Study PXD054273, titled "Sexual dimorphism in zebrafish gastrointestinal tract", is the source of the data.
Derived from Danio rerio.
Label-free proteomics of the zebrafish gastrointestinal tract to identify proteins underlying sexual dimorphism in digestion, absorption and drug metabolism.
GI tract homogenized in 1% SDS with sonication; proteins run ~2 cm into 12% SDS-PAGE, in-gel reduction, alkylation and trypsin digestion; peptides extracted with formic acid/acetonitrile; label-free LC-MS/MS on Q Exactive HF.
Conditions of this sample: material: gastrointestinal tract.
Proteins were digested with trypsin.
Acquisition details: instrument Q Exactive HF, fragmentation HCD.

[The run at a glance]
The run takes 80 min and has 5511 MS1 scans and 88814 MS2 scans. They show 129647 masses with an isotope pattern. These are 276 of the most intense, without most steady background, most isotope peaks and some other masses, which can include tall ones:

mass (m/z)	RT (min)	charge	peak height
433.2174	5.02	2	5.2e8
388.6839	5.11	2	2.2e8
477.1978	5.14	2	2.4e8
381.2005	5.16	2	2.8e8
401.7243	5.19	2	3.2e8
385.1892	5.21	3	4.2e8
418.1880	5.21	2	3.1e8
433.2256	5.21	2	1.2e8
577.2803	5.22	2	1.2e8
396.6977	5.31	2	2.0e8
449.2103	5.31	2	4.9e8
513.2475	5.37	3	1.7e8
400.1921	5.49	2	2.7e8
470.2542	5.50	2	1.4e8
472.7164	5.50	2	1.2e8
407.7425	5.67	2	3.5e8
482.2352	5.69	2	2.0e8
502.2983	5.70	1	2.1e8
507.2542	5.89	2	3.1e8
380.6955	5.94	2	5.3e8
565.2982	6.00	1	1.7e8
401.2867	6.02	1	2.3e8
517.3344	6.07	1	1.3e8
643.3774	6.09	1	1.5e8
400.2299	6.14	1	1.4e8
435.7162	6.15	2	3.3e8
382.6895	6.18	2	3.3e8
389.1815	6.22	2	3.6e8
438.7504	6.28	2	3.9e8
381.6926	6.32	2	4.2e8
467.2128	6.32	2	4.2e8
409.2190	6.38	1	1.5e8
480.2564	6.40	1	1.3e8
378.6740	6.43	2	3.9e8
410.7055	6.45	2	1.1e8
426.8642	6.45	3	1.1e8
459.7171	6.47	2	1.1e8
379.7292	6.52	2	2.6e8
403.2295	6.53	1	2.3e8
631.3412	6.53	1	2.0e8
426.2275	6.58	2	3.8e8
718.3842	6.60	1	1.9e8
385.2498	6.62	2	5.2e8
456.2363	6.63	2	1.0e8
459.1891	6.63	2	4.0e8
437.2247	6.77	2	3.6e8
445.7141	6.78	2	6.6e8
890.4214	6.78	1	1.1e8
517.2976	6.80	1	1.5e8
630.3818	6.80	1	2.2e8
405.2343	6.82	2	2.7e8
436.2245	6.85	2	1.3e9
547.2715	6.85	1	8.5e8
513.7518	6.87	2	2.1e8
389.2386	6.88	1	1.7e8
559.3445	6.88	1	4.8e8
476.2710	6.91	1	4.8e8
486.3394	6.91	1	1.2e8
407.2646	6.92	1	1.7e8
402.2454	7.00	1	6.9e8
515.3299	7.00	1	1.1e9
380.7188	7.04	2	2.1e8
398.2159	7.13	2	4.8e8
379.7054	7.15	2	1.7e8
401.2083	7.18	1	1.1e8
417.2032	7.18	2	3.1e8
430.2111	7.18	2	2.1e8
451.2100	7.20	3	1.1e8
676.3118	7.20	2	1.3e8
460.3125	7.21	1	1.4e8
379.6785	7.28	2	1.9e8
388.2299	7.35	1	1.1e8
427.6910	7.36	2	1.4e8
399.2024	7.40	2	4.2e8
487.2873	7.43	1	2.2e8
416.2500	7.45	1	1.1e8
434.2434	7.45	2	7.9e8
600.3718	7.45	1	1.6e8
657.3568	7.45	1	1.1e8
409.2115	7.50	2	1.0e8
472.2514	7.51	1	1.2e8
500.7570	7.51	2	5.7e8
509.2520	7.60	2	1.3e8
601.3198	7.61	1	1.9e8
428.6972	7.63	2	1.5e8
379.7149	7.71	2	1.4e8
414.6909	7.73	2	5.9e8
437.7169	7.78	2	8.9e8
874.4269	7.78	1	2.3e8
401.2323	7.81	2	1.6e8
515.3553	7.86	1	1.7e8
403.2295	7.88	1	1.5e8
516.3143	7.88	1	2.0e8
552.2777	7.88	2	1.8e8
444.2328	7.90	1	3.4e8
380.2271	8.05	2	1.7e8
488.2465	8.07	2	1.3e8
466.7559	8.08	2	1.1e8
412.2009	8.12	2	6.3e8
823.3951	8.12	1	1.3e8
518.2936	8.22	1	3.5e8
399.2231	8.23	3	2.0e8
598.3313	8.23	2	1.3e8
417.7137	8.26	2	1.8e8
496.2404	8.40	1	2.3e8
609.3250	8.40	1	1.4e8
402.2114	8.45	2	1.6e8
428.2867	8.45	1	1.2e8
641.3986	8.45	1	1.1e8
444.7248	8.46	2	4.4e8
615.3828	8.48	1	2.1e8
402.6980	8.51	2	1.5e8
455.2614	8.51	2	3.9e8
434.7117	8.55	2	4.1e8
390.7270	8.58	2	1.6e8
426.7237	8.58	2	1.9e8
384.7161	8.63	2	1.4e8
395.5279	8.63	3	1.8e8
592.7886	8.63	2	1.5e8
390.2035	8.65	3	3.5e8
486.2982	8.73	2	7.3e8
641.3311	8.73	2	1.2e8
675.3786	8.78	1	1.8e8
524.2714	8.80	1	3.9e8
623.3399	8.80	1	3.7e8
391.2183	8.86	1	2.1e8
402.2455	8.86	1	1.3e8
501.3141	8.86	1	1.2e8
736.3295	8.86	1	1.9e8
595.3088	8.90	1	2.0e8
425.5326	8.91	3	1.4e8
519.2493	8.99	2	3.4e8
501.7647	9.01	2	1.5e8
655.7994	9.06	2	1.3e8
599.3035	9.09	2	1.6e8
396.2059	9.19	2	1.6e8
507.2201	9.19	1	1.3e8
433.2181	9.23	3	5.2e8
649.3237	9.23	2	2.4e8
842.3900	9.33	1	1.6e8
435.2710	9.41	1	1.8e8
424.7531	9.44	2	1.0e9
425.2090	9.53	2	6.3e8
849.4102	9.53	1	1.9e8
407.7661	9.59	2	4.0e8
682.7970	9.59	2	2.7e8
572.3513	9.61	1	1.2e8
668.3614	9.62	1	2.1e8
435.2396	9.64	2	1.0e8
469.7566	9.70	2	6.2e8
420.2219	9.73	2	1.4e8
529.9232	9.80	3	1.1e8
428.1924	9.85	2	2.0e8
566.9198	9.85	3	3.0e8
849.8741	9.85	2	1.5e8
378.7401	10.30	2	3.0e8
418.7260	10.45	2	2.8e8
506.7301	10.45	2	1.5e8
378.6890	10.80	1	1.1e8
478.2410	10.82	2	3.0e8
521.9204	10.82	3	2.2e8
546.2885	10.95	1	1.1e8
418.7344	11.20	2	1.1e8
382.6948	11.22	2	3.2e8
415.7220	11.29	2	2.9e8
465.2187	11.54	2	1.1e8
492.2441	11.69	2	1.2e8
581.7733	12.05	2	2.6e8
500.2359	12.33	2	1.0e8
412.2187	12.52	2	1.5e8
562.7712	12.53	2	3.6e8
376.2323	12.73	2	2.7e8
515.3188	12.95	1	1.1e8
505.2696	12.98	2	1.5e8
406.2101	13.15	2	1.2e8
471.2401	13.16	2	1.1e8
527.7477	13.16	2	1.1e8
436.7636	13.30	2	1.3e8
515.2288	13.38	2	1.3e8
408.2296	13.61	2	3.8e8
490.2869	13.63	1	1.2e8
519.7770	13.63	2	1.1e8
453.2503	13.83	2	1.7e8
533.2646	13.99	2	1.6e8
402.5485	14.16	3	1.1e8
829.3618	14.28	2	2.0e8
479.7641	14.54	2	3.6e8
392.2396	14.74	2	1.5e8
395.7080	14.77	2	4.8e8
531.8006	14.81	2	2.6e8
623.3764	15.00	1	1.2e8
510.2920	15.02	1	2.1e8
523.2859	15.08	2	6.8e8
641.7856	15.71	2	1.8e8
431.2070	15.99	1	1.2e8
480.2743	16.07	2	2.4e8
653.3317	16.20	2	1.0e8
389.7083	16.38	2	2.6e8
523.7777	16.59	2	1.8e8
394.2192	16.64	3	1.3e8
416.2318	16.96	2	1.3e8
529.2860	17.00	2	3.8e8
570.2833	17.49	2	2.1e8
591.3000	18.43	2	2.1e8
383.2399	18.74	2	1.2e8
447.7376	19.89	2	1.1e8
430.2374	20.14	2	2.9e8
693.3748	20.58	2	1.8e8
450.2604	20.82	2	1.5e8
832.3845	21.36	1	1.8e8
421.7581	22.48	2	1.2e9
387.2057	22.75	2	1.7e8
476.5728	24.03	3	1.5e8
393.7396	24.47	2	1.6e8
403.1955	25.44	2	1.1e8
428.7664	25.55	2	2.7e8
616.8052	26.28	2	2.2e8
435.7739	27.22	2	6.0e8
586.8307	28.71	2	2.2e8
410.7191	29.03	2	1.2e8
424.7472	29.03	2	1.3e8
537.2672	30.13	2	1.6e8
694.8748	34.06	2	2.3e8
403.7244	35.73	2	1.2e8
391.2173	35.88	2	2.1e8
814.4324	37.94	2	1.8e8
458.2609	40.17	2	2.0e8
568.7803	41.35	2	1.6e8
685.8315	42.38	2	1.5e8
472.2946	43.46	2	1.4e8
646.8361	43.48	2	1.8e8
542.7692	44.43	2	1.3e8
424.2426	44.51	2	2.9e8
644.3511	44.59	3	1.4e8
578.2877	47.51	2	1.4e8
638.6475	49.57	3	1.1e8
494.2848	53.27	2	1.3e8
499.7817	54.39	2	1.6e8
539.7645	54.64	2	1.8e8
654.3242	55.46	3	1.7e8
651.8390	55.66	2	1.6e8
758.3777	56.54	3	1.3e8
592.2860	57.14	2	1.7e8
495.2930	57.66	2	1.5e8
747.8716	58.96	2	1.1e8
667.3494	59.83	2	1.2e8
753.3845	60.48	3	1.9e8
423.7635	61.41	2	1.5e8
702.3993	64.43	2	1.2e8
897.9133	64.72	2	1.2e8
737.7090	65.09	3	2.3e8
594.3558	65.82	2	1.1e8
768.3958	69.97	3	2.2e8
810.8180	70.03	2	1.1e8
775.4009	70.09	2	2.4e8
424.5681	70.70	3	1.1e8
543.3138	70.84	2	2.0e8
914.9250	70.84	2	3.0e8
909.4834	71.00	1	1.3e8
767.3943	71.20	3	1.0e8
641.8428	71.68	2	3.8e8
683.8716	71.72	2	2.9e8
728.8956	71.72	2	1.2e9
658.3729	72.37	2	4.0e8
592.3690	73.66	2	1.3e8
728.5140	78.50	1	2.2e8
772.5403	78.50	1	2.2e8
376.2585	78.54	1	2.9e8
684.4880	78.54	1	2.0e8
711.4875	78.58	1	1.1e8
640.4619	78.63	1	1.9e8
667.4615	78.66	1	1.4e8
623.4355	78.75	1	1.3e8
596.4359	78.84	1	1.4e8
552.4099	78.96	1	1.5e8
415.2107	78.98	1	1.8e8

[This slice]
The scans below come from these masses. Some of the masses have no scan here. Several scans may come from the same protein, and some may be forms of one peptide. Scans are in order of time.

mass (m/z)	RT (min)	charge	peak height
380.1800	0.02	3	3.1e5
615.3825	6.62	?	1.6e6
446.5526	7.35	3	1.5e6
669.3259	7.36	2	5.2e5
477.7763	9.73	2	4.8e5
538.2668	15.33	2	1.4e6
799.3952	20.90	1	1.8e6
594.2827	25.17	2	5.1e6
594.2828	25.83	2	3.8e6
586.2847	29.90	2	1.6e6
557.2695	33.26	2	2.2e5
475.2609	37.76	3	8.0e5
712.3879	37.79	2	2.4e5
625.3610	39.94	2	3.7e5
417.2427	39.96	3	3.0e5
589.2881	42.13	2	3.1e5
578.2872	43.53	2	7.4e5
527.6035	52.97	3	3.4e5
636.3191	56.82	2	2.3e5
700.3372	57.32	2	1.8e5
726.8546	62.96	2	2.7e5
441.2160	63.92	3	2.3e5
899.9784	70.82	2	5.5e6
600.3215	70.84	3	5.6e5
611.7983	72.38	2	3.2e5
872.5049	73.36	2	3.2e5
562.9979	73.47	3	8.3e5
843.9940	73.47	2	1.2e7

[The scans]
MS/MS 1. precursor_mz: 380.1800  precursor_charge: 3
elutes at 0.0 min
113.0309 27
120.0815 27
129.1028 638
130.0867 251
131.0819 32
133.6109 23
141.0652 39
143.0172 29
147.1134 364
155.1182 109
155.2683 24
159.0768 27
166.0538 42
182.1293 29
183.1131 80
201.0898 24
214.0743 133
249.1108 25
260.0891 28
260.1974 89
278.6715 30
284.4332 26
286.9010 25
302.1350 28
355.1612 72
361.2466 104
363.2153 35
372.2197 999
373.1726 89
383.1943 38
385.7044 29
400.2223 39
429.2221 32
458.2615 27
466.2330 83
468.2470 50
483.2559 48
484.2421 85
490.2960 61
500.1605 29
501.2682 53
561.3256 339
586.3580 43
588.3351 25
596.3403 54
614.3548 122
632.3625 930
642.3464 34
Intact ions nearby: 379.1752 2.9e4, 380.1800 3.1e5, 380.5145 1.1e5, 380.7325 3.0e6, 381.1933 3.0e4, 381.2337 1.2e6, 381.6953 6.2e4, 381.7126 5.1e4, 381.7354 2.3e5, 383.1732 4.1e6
Rank 1: no confident match
Part of the spectrum fits: KAAETIK (2+), giving 147.1134 [y1], 260.1974 [y2], 361.2466 [y3], 400.2223 [b4], 501.2682 [b5], 561.3256 [y5], 614.3548 [b6], 632.3625 [y6]

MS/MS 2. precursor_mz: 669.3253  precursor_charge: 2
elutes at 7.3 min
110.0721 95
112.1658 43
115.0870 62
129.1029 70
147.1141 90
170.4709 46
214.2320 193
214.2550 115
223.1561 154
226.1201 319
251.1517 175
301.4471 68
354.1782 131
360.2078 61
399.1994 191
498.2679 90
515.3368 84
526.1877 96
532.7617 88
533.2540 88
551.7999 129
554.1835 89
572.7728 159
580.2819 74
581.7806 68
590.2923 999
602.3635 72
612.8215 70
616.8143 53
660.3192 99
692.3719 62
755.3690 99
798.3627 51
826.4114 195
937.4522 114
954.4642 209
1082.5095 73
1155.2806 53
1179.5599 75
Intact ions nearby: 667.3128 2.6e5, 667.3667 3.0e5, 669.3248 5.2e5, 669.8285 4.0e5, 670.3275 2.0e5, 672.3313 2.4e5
Rank 1: ASPQQAQEVHDK [99%]
Peak annotations: 110.0721 [imm(H)], 129.1029 [y1-H2O], 147.1141 [y1], 226.1201 [PQ internal], 354.1782 [PQQ internal], 399.1994 [y3], 498.2679 [y4], 532.7617 [y9-H2O 2+], 533.2540 [y9-NH3 2+], 581.7806 [y10-NH3 2+], 590.2923 [y10 2+], 660.3192 [parent-H2O 2+], 755.3690 [y6], 826.4114 [y7], 954.4642 [y8]

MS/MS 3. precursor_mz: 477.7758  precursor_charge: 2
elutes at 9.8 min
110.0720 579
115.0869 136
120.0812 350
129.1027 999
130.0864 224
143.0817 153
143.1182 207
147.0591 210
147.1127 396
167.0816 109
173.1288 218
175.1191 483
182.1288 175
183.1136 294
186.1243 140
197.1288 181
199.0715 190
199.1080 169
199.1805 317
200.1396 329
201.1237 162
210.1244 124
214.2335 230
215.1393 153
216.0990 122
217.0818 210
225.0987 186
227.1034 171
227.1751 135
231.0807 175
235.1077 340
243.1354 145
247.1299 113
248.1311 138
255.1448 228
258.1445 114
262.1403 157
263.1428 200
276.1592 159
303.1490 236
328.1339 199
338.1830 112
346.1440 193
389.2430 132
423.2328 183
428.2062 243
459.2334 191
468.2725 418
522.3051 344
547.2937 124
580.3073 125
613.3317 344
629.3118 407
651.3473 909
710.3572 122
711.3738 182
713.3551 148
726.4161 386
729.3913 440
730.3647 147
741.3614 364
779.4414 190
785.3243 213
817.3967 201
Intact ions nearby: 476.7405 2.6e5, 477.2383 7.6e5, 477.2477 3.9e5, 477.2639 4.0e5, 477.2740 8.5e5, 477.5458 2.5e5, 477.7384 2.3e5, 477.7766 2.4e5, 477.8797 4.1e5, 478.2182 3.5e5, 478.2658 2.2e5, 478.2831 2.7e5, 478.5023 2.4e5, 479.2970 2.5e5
Rank 1: QVISHLEK at M+1 [99%]
Peak annotations: 110.0720 [imm(H)], 129.1027 [y1-H2O], 130.0864 [y1-NH3], 147.1127 [y1], 200.1396 [a2], 210.1244 [b2-H2O], 258.1445 [y2-H2O], 276.1592 [y2], 338.1830 [ISH internal], 389.2430 [y3], 468.2725 [parent-H2O 2+], 547.2937 [b5-H2O], 613.3317 [y5], 726.4161 [y6]

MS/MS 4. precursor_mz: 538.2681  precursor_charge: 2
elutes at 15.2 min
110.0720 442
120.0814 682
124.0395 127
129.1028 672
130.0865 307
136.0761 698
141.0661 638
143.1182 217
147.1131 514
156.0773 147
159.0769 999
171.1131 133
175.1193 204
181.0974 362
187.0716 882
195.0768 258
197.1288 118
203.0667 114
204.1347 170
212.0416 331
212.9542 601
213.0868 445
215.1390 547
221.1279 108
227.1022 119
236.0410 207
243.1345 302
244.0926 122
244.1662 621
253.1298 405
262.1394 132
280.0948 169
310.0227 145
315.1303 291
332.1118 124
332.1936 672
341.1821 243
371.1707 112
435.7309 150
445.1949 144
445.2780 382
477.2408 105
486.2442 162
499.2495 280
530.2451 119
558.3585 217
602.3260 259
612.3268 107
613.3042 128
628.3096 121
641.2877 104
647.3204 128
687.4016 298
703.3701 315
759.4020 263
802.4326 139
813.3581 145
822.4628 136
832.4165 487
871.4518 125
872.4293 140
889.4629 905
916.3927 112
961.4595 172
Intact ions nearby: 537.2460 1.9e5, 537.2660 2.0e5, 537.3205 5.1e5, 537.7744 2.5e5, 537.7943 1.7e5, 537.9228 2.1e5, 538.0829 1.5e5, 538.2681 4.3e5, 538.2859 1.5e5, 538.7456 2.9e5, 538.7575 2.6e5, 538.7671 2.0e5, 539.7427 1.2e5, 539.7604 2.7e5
Rank 1: GESDELIGQK [99%]
Peak annotations: 129.1028 [y1-H2O], 130.0865 [y1-NH3], 147.1131 [y1], 159.0769 [a2], 187.0716 [b2], 332.1118 [ESD internal], 332.1936 [y3], 445.1949 [SDEL internal], 445.2780 [y4], 558.3585 [y5], 687.4016 [y6], 802.4326 [y7], 871.4518 [y8-H2O], 872.4293 [y8-NH3], 889.4629 [y8]

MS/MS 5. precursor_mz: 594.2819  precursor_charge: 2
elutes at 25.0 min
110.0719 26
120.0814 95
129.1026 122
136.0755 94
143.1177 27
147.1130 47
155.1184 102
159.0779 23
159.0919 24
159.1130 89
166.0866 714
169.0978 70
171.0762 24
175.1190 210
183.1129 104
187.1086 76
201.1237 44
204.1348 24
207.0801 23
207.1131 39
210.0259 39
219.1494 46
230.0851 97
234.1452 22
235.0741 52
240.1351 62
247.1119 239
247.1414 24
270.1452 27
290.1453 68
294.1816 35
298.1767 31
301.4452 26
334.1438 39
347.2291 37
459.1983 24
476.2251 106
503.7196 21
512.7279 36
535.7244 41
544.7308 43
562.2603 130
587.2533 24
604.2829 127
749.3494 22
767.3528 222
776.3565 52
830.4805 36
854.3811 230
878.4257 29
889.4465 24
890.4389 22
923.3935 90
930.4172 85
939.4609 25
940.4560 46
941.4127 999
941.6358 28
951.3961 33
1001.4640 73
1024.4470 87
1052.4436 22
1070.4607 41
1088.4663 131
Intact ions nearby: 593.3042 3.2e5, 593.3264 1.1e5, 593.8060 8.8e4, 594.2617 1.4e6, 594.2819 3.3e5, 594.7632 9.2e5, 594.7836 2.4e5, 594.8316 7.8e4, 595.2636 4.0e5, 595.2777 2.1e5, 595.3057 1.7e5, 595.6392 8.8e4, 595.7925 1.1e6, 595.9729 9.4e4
Rank 1: VSAYSDW(+31.99)ISK [85%]
Peak annotations: 129.1026 [y1-H2O], 136.0755 [imm(Y)], 147.1130 [y1], 159.0919 [imm(W)], 159.1130 [a2], 169.0978 [b2-H2O], 187.1086 [b2], 234.1452 [y2], 240.1351 [b3-H2O], 347.2291 [y3], 749.3494 [y6-H2O], 767.3528 [y6], 930.4172 [y7], 1001.4640 [y8], 1070.4607 [y9-H2O]

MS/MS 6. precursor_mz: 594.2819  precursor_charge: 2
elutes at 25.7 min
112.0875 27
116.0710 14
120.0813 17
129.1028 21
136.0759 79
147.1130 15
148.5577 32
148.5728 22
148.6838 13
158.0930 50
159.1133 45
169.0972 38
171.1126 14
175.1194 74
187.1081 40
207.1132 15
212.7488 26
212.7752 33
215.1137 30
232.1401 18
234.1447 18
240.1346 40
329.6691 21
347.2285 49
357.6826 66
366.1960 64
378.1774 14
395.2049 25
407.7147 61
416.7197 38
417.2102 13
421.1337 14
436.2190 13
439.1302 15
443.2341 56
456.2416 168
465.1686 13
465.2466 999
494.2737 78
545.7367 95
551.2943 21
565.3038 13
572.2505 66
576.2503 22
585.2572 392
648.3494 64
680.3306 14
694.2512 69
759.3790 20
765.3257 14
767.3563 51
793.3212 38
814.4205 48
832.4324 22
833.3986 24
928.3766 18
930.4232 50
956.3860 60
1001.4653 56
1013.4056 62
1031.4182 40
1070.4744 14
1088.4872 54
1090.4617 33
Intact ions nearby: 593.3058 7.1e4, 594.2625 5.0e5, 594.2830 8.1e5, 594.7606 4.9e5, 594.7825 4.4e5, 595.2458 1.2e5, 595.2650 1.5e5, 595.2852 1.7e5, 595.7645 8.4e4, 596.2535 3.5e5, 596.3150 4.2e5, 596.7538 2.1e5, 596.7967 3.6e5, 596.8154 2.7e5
The same precursor as scan 5. The peaks in common include scan 5's b2, y1, y2, y3, y6, y7 and y8.
Rank 1: VSAYSDW(+31.99)ISK [90%]
Peak annotations: 129.1028 [y1-H2O], 136.0759 [imm(Y)], 147.1130 [y1], 159.1133 [a2], 169.0972 [b2-H2O], 187.1081 [b2], 234.1447 [y2], 240.1346 [b3-H2O], 347.2285 [y3], 565.3038 [y4], 680.3306 [y5], 767.3563 [y6], 930.4232 [y7], 1001.4653 [y8], 1070.4744 [y9-H2O], 1088.4872 [y9]

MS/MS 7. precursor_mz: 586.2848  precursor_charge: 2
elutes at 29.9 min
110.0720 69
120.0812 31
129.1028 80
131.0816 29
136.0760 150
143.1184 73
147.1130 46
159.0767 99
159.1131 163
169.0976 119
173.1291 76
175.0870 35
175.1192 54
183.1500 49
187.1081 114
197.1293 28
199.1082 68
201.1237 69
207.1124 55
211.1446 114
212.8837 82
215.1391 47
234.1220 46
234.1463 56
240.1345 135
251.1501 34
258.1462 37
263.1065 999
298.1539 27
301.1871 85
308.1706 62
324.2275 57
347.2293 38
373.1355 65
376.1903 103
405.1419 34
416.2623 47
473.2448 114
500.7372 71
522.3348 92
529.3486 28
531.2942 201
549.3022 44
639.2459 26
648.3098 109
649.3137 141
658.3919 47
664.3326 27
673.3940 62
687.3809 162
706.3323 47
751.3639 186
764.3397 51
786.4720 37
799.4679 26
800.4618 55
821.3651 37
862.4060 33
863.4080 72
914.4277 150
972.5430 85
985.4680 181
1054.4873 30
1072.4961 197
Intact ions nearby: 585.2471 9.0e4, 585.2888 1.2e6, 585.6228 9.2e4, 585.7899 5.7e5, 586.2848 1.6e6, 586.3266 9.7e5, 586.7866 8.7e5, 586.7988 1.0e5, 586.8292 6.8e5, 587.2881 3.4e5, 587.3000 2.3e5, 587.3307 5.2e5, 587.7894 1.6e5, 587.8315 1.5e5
Relative to scan 5, the neutral mass is about 15.99 Da lighter. Recurring here: that scan's b2, y1, y2 and y3. Moved by the same mass: that scan's y6 to 751.3639, y7 to 914.4277, y8 to 985.4680.
Rank 1: VSAYSDW(+15.99)ISK [90%]
Peak annotations: 129.1028 [y1-H2O], 136.0760 [imm(Y)], 147.1130 [y1], 159.1131 [a2], 169.0976 [b2-H2O], 187.1081 [b2], 234.1463 [y2], 240.1345 [b3-H2O], 258.1462 [b3], 347.2293 [y3], 405.1419 [SDW(+15.99) internal], 531.2942 [y4-H2O], 549.3022 [y4], 664.3326 [y5], 751.3639 [y6], 914.4277 [y7], 985.4680 [y8], 1054.4873 [y9-H2O], 1072.4961 [y9]

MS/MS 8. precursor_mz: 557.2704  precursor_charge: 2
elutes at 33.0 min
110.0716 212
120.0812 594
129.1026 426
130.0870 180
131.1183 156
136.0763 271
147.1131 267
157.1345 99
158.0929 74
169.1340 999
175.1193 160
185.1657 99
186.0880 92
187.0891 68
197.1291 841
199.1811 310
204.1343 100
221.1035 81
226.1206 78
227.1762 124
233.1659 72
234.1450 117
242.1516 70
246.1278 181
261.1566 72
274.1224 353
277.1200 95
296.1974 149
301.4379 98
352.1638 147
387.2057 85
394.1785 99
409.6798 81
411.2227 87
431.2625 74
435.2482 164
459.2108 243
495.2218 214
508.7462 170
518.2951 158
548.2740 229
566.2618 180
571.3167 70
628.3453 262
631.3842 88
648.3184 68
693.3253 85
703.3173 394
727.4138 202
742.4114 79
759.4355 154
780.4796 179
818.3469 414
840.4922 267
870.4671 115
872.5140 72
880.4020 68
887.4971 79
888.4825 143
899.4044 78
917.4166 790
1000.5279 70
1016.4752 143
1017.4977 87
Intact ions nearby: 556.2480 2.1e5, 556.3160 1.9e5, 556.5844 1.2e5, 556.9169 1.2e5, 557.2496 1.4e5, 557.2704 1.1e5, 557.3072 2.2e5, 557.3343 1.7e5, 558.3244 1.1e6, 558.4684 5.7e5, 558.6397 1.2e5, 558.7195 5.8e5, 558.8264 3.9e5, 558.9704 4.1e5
Rank 1: PVVDHATC(+57.02)SK [99%]
Peak annotations: 110.0716 [imm(H)], 129.1026 [y1-H2O], 130.0870 [y1-NH3], 147.1131 [y1], 169.1340 [a2], 197.1291 [b2], 234.1450 [y2], 296.1974 [b3], 352.1638 [y6 2+], 394.1785 [y3], 409.6798 [y7 2+], 411.2227 [b4], 459.2108 [y8 2+], 495.2218 [y4], 508.7462 [y9 2+], 566.2618 [y5], 703.3173 [y6], 818.3469 [y7], 880.4020 [b8], 899.4044 [y8-H2O], 917.4166 [y8], 1016.4752 [y9]

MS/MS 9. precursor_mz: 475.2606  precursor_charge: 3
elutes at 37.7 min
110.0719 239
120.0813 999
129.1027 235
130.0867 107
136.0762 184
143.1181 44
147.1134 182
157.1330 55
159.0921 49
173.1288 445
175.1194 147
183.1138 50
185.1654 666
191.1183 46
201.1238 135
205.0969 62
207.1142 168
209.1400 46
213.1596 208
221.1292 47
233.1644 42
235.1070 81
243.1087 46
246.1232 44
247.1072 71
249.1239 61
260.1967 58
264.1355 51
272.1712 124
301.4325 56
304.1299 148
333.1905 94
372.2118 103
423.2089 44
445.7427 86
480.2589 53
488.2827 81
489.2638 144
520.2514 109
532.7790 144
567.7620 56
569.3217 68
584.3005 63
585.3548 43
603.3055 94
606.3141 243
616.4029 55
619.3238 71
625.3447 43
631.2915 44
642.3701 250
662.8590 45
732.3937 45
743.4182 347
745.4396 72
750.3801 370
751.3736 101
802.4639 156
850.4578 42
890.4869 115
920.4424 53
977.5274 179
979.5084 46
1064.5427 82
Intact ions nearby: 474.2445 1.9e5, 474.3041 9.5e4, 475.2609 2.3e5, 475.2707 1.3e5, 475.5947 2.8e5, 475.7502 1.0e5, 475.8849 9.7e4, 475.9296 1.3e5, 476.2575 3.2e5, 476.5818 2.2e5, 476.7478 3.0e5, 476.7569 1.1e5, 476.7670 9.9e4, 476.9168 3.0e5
Rank 1: VIFSSFTGGQKPR [99%]
Peak annotations: 120.0813 [imm(F)], 175.1194 [y1], 185.1654 [a2], 207.1142 [FS-CO internal], 213.1596 [b2], 221.1292 [FT-CO internal], 235.1070 [FS internal], 243.1087 [GGQ internal], 249.1239 [FT internal], 272.1712 [y2], 372.2118 [y7 2+], 445.7427 [y8 2+], 480.2589 [y9-H2O 2+], 489.2638 [y9 2+], 532.7790 [y10 2+], 585.3548 [y5], 606.3141 [y11 2+], 625.3447 [b12 2+], 642.3701 [y6], 662.8590 [y12 2+], 743.4182 [y7], 890.4869 [y8], 977.5274 [y9], 1064.5427 [y10]

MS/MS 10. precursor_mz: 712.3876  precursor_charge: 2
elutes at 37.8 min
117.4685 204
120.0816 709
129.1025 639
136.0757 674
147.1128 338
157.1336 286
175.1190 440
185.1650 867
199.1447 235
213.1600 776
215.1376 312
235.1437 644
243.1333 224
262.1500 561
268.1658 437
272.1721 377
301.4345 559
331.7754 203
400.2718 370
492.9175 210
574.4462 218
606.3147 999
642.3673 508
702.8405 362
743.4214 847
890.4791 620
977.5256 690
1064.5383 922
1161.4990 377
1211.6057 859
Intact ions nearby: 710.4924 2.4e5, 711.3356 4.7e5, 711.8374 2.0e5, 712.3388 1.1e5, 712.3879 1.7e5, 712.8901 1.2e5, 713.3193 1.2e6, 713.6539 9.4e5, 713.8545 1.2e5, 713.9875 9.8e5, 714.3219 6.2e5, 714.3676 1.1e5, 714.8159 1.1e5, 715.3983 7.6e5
Same neutral mass as scan 9, at another charge and at about the same time. The peaks in common include scan 9's y1, y2, y6, y7, y8, y9, y10 and y11 2+.
Rank 1: VIFSSFTGGQKPR [99%]
Peak annotations: 120.0816 [imm(F)], 175.1190 [y1], 185.1650 [a2], 213.1600 [b2], 272.1721 [y2], 400.2718 [y3], 606.3147 [y11 2+], 642.3673 [y6], 743.4214 [y7], 890.4791 [y8], 977.5256 [y9], 1064.5383 [y10], 1211.6057 [y11]

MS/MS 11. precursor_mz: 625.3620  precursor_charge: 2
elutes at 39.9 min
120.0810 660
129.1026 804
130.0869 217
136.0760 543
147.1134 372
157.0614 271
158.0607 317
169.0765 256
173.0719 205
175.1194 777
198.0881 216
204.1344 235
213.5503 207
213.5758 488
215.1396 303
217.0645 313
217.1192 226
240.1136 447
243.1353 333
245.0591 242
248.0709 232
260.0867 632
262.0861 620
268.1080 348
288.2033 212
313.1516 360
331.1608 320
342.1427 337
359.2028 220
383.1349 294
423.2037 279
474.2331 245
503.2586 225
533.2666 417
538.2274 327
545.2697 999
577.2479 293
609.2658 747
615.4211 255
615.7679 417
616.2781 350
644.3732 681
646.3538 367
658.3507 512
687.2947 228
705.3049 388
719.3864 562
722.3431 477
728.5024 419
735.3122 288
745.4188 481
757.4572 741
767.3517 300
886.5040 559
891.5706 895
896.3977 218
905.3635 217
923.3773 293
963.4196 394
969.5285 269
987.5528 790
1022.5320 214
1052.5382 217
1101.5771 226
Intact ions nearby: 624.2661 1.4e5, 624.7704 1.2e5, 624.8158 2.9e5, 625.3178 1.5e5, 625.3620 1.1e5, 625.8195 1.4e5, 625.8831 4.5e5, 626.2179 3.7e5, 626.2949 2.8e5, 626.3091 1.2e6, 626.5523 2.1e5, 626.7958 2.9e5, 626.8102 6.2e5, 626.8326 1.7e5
Rank 1: SDGVYIINLKK [90%]
Peak annotations: 129.1026 [y1-H2O], 130.0869 [y1-NH3], 136.0760 [imm(Y)], 147.1134 [y1], 260.0867 [b3], 615.4211 [y5], 728.5024 [y6], 891.5706 [y7]

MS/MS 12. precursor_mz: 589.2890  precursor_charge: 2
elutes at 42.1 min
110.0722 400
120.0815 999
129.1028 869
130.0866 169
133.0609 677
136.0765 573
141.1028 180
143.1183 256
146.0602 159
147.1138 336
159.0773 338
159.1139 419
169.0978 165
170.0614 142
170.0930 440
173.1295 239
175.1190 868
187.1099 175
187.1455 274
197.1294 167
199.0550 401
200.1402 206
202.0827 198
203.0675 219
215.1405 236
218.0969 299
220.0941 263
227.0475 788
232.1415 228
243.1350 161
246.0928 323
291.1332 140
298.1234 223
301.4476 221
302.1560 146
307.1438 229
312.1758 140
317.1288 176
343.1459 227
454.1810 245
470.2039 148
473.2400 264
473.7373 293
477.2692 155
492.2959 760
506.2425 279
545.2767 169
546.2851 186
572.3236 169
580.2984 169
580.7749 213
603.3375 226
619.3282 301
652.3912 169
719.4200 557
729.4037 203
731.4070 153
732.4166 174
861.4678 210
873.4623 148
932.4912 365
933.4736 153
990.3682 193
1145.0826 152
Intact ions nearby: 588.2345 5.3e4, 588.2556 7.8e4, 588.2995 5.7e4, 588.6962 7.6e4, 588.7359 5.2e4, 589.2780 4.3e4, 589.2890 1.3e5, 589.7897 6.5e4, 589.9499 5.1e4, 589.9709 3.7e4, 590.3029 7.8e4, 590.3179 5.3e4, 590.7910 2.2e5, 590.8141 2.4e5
Rank 1: NMAEIIAQC(+57.02)K [99%]
Peak annotations: 129.1028 [y1-H2O], 130.0866 [y1-NH3], 147.1138 [y1], 218.0969 [a2], 246.0928 [b2], 307.1438 [y2], 317.1288 [b3], 506.2425 [y4], 580.7749 [parent-NH3 2+], 619.3282 [y5], 732.4166 [y6], 932.4912 [y8]

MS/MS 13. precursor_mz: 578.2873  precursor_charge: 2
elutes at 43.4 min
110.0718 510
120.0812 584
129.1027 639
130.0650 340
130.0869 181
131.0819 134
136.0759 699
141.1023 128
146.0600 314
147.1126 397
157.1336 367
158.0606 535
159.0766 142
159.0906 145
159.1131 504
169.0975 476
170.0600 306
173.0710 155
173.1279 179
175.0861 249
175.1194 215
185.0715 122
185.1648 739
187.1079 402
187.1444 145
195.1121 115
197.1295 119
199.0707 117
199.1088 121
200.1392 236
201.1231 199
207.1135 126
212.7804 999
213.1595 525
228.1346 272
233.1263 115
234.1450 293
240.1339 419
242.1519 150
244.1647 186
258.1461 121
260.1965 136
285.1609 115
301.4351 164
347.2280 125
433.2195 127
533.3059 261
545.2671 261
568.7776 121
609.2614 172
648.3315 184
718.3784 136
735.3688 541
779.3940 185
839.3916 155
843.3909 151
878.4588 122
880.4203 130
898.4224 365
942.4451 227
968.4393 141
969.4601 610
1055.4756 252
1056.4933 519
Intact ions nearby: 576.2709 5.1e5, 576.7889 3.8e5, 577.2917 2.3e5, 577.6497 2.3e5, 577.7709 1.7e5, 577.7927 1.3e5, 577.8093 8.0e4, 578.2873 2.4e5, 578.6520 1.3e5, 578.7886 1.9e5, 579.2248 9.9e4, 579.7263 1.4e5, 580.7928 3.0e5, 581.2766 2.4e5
Compared with scan 7, the neutral mass is about 16.00 Da lighter. Recurring here: that scan's b2, b3, y1, y2 and y3. Moved by the same mass: scan 7's y4 to 533.3059, y5 to 648.3315, y6 to 735.3688, y7 to 898.4224, y8 to 969.4601.
Rank 1: VSAYSDWISK [99%]
Peak annotations: 129.1027 [y1-H2O], 130.0869 [y1-NH3], 136.0759 [imm(Y)], 147.1126 [y1], 159.0906 [imm(W)], 159.1131 [a2], 169.0975 [b2-H2O], 187.1079 [b2], 234.1450 [y2], 240.1339 [b3-H2O], 258.1461 [b3], 347.2280 [y3], 533.3059 [y4], 648.3315 [y5], 735.3688 [y6], 880.4203 [y7-H2O], 898.4224 [y7], 969.4601 [y8], 1056.4933 [y9]

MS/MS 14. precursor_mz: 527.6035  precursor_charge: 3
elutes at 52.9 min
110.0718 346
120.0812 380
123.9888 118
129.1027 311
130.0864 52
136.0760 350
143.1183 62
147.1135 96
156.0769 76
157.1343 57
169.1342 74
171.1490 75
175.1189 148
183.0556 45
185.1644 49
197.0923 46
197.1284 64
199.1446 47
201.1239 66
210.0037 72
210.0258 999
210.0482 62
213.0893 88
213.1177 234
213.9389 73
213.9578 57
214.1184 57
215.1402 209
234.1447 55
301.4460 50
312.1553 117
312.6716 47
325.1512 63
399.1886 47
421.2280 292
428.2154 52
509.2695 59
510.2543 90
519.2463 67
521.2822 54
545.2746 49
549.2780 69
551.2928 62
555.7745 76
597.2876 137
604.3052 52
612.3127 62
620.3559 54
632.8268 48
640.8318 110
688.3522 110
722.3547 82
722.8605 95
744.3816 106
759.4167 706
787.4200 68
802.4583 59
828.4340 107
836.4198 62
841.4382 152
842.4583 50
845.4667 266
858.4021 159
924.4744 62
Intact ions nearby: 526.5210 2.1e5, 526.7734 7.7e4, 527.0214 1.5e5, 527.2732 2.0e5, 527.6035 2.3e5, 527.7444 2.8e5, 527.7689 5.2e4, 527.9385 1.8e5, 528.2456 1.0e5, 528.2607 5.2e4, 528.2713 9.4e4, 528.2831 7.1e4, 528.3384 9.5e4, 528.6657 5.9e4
Rank 1: KSPDVPVNFSEFSK [90%]
Peak annotations: 120.0812 [imm(F)], 129.1027 [y1-H2O], 130.0864 [y1-NH3], 147.1135 [y1], 234.1447 [y2], 312.6716 [b6 2+], 428.2154 [b4], 509.2695 [b5-H2O], 510.2543 [y4], 519.2463 [y9-NH3 2+], 597.2876 [y5], 858.4021 [y7]

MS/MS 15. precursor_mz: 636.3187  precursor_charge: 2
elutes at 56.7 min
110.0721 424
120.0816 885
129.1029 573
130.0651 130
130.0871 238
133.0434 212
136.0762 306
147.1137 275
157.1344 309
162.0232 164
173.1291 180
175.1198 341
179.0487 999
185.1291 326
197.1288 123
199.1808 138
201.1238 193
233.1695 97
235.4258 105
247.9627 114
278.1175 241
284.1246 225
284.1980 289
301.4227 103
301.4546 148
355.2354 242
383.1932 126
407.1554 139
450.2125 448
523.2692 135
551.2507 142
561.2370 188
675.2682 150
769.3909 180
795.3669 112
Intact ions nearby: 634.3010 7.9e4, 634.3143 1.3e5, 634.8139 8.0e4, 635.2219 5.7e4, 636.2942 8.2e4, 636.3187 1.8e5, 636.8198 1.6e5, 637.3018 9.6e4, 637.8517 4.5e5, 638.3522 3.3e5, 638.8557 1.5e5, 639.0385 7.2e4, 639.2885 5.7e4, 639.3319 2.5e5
Rank 1: AIVAIENPADVC(+57.02) [99%]
Peak annotations: 133.0434 [imm(C(cam))], 157.1344 [a2], 179.0487 [y1], 185.1291 [b2], 278.1175 [y2], 284.1246 [PAD internal], 284.1980 [b3], 355.2354 [b4], 383.1932 [PADV internal], 561.2370 [y5]

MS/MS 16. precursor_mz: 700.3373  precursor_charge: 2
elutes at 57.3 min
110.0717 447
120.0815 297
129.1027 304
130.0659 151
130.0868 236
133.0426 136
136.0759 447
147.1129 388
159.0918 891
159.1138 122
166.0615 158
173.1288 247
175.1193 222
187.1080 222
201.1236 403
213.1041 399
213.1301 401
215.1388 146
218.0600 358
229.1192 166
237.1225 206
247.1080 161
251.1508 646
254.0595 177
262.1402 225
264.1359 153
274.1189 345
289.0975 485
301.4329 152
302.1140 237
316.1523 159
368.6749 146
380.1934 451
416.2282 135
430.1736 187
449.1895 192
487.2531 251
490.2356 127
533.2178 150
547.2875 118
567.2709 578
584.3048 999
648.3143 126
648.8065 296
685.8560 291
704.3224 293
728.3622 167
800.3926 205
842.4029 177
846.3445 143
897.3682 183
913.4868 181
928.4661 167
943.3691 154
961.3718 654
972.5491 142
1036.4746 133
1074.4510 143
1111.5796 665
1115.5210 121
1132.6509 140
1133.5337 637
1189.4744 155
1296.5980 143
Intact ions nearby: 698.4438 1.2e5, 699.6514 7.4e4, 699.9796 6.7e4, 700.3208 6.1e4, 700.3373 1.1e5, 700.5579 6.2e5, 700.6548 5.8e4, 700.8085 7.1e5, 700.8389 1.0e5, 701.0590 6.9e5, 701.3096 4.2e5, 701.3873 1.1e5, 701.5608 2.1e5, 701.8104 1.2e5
Rank 1: C(+57.02)GAPTIYLDYAR [70%]
Peak annotations: 133.0426 [a1], 136.0759 [imm(Y)], 175.1193 [y1], 218.0600 [b2], 289.0975 [b3], 547.2875 [y9-H2O 2+], 800.3926 [y6], 913.4868 [y7], 1111.5796 [y9]

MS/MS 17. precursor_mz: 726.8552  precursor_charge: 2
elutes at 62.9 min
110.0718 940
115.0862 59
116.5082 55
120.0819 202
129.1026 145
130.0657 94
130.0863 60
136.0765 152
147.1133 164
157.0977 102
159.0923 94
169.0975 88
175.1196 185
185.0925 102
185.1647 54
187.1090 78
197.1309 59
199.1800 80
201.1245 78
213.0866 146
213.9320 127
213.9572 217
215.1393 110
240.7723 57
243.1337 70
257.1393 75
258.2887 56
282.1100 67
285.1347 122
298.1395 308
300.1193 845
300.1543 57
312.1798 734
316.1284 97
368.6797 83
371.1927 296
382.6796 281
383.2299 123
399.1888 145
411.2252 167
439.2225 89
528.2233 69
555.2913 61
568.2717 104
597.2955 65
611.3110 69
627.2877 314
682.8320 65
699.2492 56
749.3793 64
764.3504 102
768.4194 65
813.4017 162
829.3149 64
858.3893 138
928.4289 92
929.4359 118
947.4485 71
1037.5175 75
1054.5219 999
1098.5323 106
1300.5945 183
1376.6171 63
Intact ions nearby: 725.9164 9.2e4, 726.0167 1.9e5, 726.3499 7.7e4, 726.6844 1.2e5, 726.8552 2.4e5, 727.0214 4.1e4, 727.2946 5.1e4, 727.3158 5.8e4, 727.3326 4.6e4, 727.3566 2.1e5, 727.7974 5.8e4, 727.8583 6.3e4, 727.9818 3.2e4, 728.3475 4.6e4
Relative to scan 14, the neutral mass is about 128.09 Da lighter. Recurring here: scan 14's y1 and y5. Moved by the same mass: that scan's b4 to 300.1193 (b3 here).
Rank 1: SPDVPVNFSEFSK [99%]
Peak annotations: 120.0819 [imm(F)], 129.1026 [y1-H2O], 130.0863 [y1-NH3], 147.1133 [y1], 157.0977 [a2], 185.0925 [b2], 282.1100 [b3-H2O], 300.1193 [b3], 371.1927 [a4], 399.1888 [b4], 411.2252 [DVPV internal], 597.2955 [y5], 1054.5219 [y9]
Probably co-isolated: HFDQVHLSNGLDWSLDHR (3+), giving 175.1196 [y1], 285.1347 [b2], 312.1798 [y2], 528.2233 [b4], 627.2877 [b5], 764.3504 [b6], 813.4017 [y6], 928.4289 [y7], 1098.5323 [y9]

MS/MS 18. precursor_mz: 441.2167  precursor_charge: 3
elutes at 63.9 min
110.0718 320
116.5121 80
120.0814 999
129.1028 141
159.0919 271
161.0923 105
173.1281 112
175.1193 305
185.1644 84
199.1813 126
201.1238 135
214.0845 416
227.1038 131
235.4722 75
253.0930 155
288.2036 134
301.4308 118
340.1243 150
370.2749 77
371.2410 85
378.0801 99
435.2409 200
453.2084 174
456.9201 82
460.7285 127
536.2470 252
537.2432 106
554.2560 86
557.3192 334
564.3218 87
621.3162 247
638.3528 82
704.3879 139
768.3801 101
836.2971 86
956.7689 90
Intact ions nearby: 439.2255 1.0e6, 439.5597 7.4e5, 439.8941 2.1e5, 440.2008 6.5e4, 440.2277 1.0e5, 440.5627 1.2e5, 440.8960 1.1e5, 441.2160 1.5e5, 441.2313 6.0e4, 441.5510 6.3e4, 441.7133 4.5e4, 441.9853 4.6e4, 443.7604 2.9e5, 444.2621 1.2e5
Rank 1: HDSLTFWM(+15.99)IR [98%]
Peak annotations: 110.0718 [imm(H)], 120.0814 [imm(F)], 159.0919 [imm(W)], 173.1281 [SL-CO internal], 175.1193 [y1], 201.1238 [SL internal], 227.1038 [b4 2+], 253.0930 [b2], 288.2036 [y2], 340.1243 [b3], 371.2410 [y3-CH4SO], 435.2409 [y3], 453.2084 [b4], 536.2470 [b5-H2O], 554.2560 [b5], 557.3192 [y4-CH4SO], 621.3162 [y4], 704.3879 [y5-CH4SO], 768.3801 [y5]

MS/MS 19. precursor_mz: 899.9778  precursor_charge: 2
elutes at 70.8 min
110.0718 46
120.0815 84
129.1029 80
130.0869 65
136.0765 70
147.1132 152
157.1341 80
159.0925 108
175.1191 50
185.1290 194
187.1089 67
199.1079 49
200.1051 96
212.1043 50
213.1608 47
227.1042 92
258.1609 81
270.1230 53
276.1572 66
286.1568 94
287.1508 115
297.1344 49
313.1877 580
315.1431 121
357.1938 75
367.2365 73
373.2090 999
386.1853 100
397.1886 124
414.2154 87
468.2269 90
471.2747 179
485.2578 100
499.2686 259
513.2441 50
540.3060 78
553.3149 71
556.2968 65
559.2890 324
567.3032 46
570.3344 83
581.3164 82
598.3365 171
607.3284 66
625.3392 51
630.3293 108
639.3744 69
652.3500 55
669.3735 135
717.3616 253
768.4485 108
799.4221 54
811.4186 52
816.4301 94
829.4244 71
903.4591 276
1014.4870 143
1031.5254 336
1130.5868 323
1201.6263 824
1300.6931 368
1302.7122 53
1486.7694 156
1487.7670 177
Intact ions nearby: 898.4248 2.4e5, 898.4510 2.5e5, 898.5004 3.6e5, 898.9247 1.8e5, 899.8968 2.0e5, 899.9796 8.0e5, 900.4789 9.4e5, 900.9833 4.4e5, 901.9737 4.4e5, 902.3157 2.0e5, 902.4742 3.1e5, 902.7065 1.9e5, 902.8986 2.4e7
Rank 1: LAQWVAVQSVSAWPEK [99%]
Peak annotations: 129.1029 [y1-H2O], 130.0869 [y1-NH3], 147.1132 [y1], 157.1341 [a2], 159.0925 [imm(W)], 185.1290 [b2], 187.1089 [SV internal], 199.1079 [PE-CO internal], 200.1051 [AQ internal], 227.1042 [PE internal], 258.1609 [WV-CO internal], 276.1572 [y2], 286.1568 [WV internal], 313.1877 [b3], 357.1938 [WVA internal], 373.2090 [y3], 386.1853 [AQW internal], 414.2154 [QWV internal], 471.2747 [a4], 499.2686 [b4], 559.2890 [y4], 598.3365 [b5], 630.3293 [y5], 652.3500 [b6-NH3], 669.3735 [b6], 717.3616 [y6], 768.4485 [b7], 816.4301 [y7], 903.4591 [y8], 1014.4870 [y9-NH3], 1031.5254 [y9], 1130.5868 [y10], 1201.6263 [y11], 1300.6931 [y12], 1486.7694 [y13], 1487.7670 [y13 isotope]

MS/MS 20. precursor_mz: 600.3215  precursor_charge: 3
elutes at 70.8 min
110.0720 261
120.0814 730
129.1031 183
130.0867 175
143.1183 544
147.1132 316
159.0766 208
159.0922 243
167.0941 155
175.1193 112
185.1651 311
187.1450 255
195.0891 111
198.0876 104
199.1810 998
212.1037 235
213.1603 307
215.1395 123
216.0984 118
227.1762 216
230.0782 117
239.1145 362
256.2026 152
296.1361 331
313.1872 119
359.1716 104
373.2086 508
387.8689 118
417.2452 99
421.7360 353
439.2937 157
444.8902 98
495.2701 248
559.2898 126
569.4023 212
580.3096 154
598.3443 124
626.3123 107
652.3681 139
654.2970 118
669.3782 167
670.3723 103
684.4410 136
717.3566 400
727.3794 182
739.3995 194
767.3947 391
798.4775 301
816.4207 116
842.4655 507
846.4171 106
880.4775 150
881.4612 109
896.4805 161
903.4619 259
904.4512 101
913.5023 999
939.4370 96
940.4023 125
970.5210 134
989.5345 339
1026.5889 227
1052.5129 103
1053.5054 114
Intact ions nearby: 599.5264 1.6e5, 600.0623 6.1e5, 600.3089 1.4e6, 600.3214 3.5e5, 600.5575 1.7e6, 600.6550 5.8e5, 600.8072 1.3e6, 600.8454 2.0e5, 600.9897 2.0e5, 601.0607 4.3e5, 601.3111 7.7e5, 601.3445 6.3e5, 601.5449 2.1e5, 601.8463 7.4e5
The same neutral mass as scan 19, in a different charge state and at about the same time. Shared peaks include that scan's b5, b6, y1, y3, y4, y6, y7 and y8.
Rank 1: LAQWVAVQSVSAWPEK [99%]
Peak annotations: 129.1031 [y1-H2O], 130.0867 [y1-NH3], 147.1132 [y1], 159.0922 [imm(W)], 313.1872 [b3], 373.2086 [y3], 559.2898 [y4], 598.3443 [b5], 669.3782 [b6], 717.3566 [y6], 816.4207 [y7], 903.4619 [y8]

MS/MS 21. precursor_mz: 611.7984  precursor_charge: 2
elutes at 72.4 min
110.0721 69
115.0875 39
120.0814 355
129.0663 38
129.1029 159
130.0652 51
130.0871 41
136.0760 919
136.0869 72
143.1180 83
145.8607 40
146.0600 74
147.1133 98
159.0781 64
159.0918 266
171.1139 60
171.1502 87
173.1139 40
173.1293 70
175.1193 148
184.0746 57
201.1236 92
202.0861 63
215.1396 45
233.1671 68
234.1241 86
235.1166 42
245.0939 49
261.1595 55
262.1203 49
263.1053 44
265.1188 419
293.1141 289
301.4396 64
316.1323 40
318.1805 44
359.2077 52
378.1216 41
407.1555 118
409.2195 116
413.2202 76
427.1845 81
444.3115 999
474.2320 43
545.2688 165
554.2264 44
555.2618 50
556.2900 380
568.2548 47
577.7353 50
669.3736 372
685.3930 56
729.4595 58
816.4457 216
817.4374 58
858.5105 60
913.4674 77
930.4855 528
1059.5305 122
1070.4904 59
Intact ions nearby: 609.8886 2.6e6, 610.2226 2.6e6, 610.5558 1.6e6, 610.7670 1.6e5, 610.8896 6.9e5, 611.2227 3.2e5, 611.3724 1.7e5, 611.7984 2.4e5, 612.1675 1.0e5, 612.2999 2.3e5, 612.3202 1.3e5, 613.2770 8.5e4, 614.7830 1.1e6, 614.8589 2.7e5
Rank 1: YENFIFSFR [99%]
Peak annotations: 120.0814 [imm(F)], 136.0760 [imm(Y)], 175.1193 [y1], 233.1671 [FI-CO internal], 234.1241 [NF-CO internal], 261.1595 [FI internal], 262.1203 [NF internal], 265.1188 [a2], 293.1141 [b2], 407.1555 [b3], 409.2195 [y3], 554.2264 [b4], 556.2900 [y4], 669.3736 [y5], 816.4457 [y6], 913.4674 [y7-NH3], 930.4855 [y7], 1059.5305 [y8]

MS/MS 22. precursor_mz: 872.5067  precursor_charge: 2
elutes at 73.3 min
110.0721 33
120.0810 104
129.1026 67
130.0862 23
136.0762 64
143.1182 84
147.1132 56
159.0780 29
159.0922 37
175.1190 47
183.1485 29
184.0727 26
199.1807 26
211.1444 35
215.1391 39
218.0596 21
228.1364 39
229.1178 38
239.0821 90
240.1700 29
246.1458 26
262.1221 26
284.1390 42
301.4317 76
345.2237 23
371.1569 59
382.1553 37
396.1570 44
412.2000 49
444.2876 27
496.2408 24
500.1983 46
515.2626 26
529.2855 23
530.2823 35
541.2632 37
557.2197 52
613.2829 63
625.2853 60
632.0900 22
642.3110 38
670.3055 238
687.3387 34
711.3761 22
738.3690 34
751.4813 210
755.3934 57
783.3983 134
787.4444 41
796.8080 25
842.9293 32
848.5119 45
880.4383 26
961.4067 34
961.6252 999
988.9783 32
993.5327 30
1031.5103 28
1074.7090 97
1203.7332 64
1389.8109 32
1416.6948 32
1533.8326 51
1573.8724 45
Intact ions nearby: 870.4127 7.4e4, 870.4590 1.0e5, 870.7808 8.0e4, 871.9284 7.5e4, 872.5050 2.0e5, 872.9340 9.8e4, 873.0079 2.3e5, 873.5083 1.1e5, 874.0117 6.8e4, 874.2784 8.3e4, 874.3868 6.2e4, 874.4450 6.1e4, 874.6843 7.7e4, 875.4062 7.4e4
Rank 1: (+57.02)-LPSGEEIPLPPIVLGR [80%]; or LPSGE(+57.02)EIPLPPIVLGR [10%]
Localization is not certain.
Peak annotations (best match): 143.1182 [a1], 175.1190 [y1], 183.1485 [IP-CO internal], 211.1444 [IP internal], 240.1700 [a2], 345.2237 [y3], 371.1569 [PSGE internal], 444.2876 [y4], 500.1983 [PSGEE internal], 541.2632 [b5], 613.2829 [PSGEEI internal], 642.3110 [a6], 670.3055 [b6], 751.4813 [y7], 755.3934 [a7], 783.3983 [b7], 787.4444 [y15 2+], 880.4383 [b8], 961.6252 [y9], 993.5327 [b9], 1074.7090 [y10], 1203.7332 [y11], 1389.8109 [y13], 1573.8724 [y15]

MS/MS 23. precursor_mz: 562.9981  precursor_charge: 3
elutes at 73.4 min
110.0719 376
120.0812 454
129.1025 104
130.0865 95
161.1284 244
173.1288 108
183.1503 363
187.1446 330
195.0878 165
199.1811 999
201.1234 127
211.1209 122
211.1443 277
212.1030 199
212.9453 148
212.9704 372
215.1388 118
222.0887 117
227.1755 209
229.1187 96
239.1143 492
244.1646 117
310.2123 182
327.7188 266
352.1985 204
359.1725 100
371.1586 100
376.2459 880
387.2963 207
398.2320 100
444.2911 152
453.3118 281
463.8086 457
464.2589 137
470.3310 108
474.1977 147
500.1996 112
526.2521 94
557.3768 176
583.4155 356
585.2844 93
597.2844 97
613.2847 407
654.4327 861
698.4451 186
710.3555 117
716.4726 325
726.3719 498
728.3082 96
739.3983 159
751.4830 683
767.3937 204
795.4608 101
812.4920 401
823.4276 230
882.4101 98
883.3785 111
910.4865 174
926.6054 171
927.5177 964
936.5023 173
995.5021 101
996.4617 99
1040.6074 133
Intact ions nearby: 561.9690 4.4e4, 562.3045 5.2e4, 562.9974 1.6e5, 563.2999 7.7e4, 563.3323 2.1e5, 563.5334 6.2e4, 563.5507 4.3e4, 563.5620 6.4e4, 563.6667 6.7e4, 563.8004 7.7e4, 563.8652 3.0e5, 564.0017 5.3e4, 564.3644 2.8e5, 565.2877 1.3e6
Rank 1: LPSGEEIPLPPIVLGR [99%]
Peak annotations: 183.1503 [a2], 211.1443 [b2], 310.2123 [PIV internal], 327.7188 [y6 2+], 371.1586 [PSGE internal], 376.2459 [y7 2+], 444.2911 [y4], 500.1996 [PSGEE internal], 557.3768 [y5], 585.2844 [a6], 613.2847 [b6], 654.4327 [y6], 726.3719 [b7], 751.4830 [y7], 823.4276 [b8], 936.5023 [b9]

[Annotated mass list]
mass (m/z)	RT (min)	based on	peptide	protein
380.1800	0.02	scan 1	unknown	-
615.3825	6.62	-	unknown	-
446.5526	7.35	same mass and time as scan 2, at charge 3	ASPQQAQEVHDK	tpi1b
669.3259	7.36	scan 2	ASPQQAQEVHDK	tpi1b
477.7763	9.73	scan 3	QVISHLEK at M+1	cndp2
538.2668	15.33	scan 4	GESDELIGQK	tpi1b (or a close relative)
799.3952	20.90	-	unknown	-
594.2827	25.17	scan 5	VSAYSDW(+31.99)ISK	ela2l
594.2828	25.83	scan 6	VSAYSDW(+31.99)ISK	ela2l
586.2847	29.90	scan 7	VSAYSDW(+15.99)ISK	ela2l
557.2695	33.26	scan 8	PVVDHATC(+57.02)SK	ela2l
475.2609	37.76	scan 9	VIFSSFTGGQKPR	lmf2b
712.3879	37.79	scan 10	VIFSSFTGGQKPR	lmf2b
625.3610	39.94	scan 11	SDGVYIINLKK	rpsa
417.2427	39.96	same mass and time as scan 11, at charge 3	SDGVYIINLKK	rpsa
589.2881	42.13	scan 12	NMAEIIAQC(+57.02)K	si:dkey-85k7.12
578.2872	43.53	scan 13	VSAYSDWISK	ela2l
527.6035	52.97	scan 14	KSPDVPVNFSEFSK	hmgb2b
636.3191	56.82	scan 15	AIVAIENPADVC(+57.02)	rpsa
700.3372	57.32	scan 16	C(+57.02)GAPTIYLDYAR (uncertain)	tpi1b, if the peptide is right
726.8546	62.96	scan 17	SPDVPVNFSEFSK	hmgb2b
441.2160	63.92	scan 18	HDSLTFWM(+15.99)IR	lmf2b
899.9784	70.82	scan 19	LAQWVAVQSVSAWPEK	cndp2
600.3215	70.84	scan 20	LAQWVAVQSVSAWPEK	cndp2
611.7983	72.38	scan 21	YENFIFSFR	si:dkey-85k7.12
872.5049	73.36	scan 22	(+57.02)-LPSGEEIPLPPIVLGR (site uncertain)	cndp2
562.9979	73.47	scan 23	LPSGEEIPLPPIVLGR	cndp2
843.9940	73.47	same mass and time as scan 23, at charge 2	LPSGEEIPLPPIVLGR	cndp2

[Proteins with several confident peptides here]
- Scans 2 and 4: 2 peptides of Triosephosphate isomerase B (tpi1b, Q90XG0). These scans cover residues 103-112 and 176-187 of its 248 residues. 1 of the peptides could also come from a close relative. Scan 16 may belong here too.
- Scans 3, 19, 20, 22 and 23: 3 peptides of Cytosolic non-specific dipeptidase isoform X1 (cndp2, A0AC58HXJ6). These scans cover residues 22-37, 69-84 and 356-363 of its 474 residues.
- Scans 5, 6, 7, 8 and 13: 2 peptides of pancreatic elastase II (ela2l, Q7SZ51). These scans cover residues 177-186 and 253-262 of its 267 residues.
- Scans 9, 10 and 18: 2 peptides of Lipase maturation factor (lmf2b, F1Q4Q4). These scans cover residues 155-164 and 651-663 of its 713 residues.
- Scans 11 and 15: 2 peptides of Small ribosomal subunit protein uS2 (rpsa, Q803F6). These scans cover residues 43-53 and 64-75 of its 308 residues.
- Scans 12 and 21: 2 peptides of Interferon-induced very large GTPase 1 (si:dkey-85k7.12, A0A8M2BJH6). These scans cover residues 1029-1038 and 1062-1070 of its 1772 residues.
- Scans 14 and 17: 2 peptides of High mobility group protein B2 (hmgb2b, Q66IB6). These scans cover residues 30-43 of its 214 residues.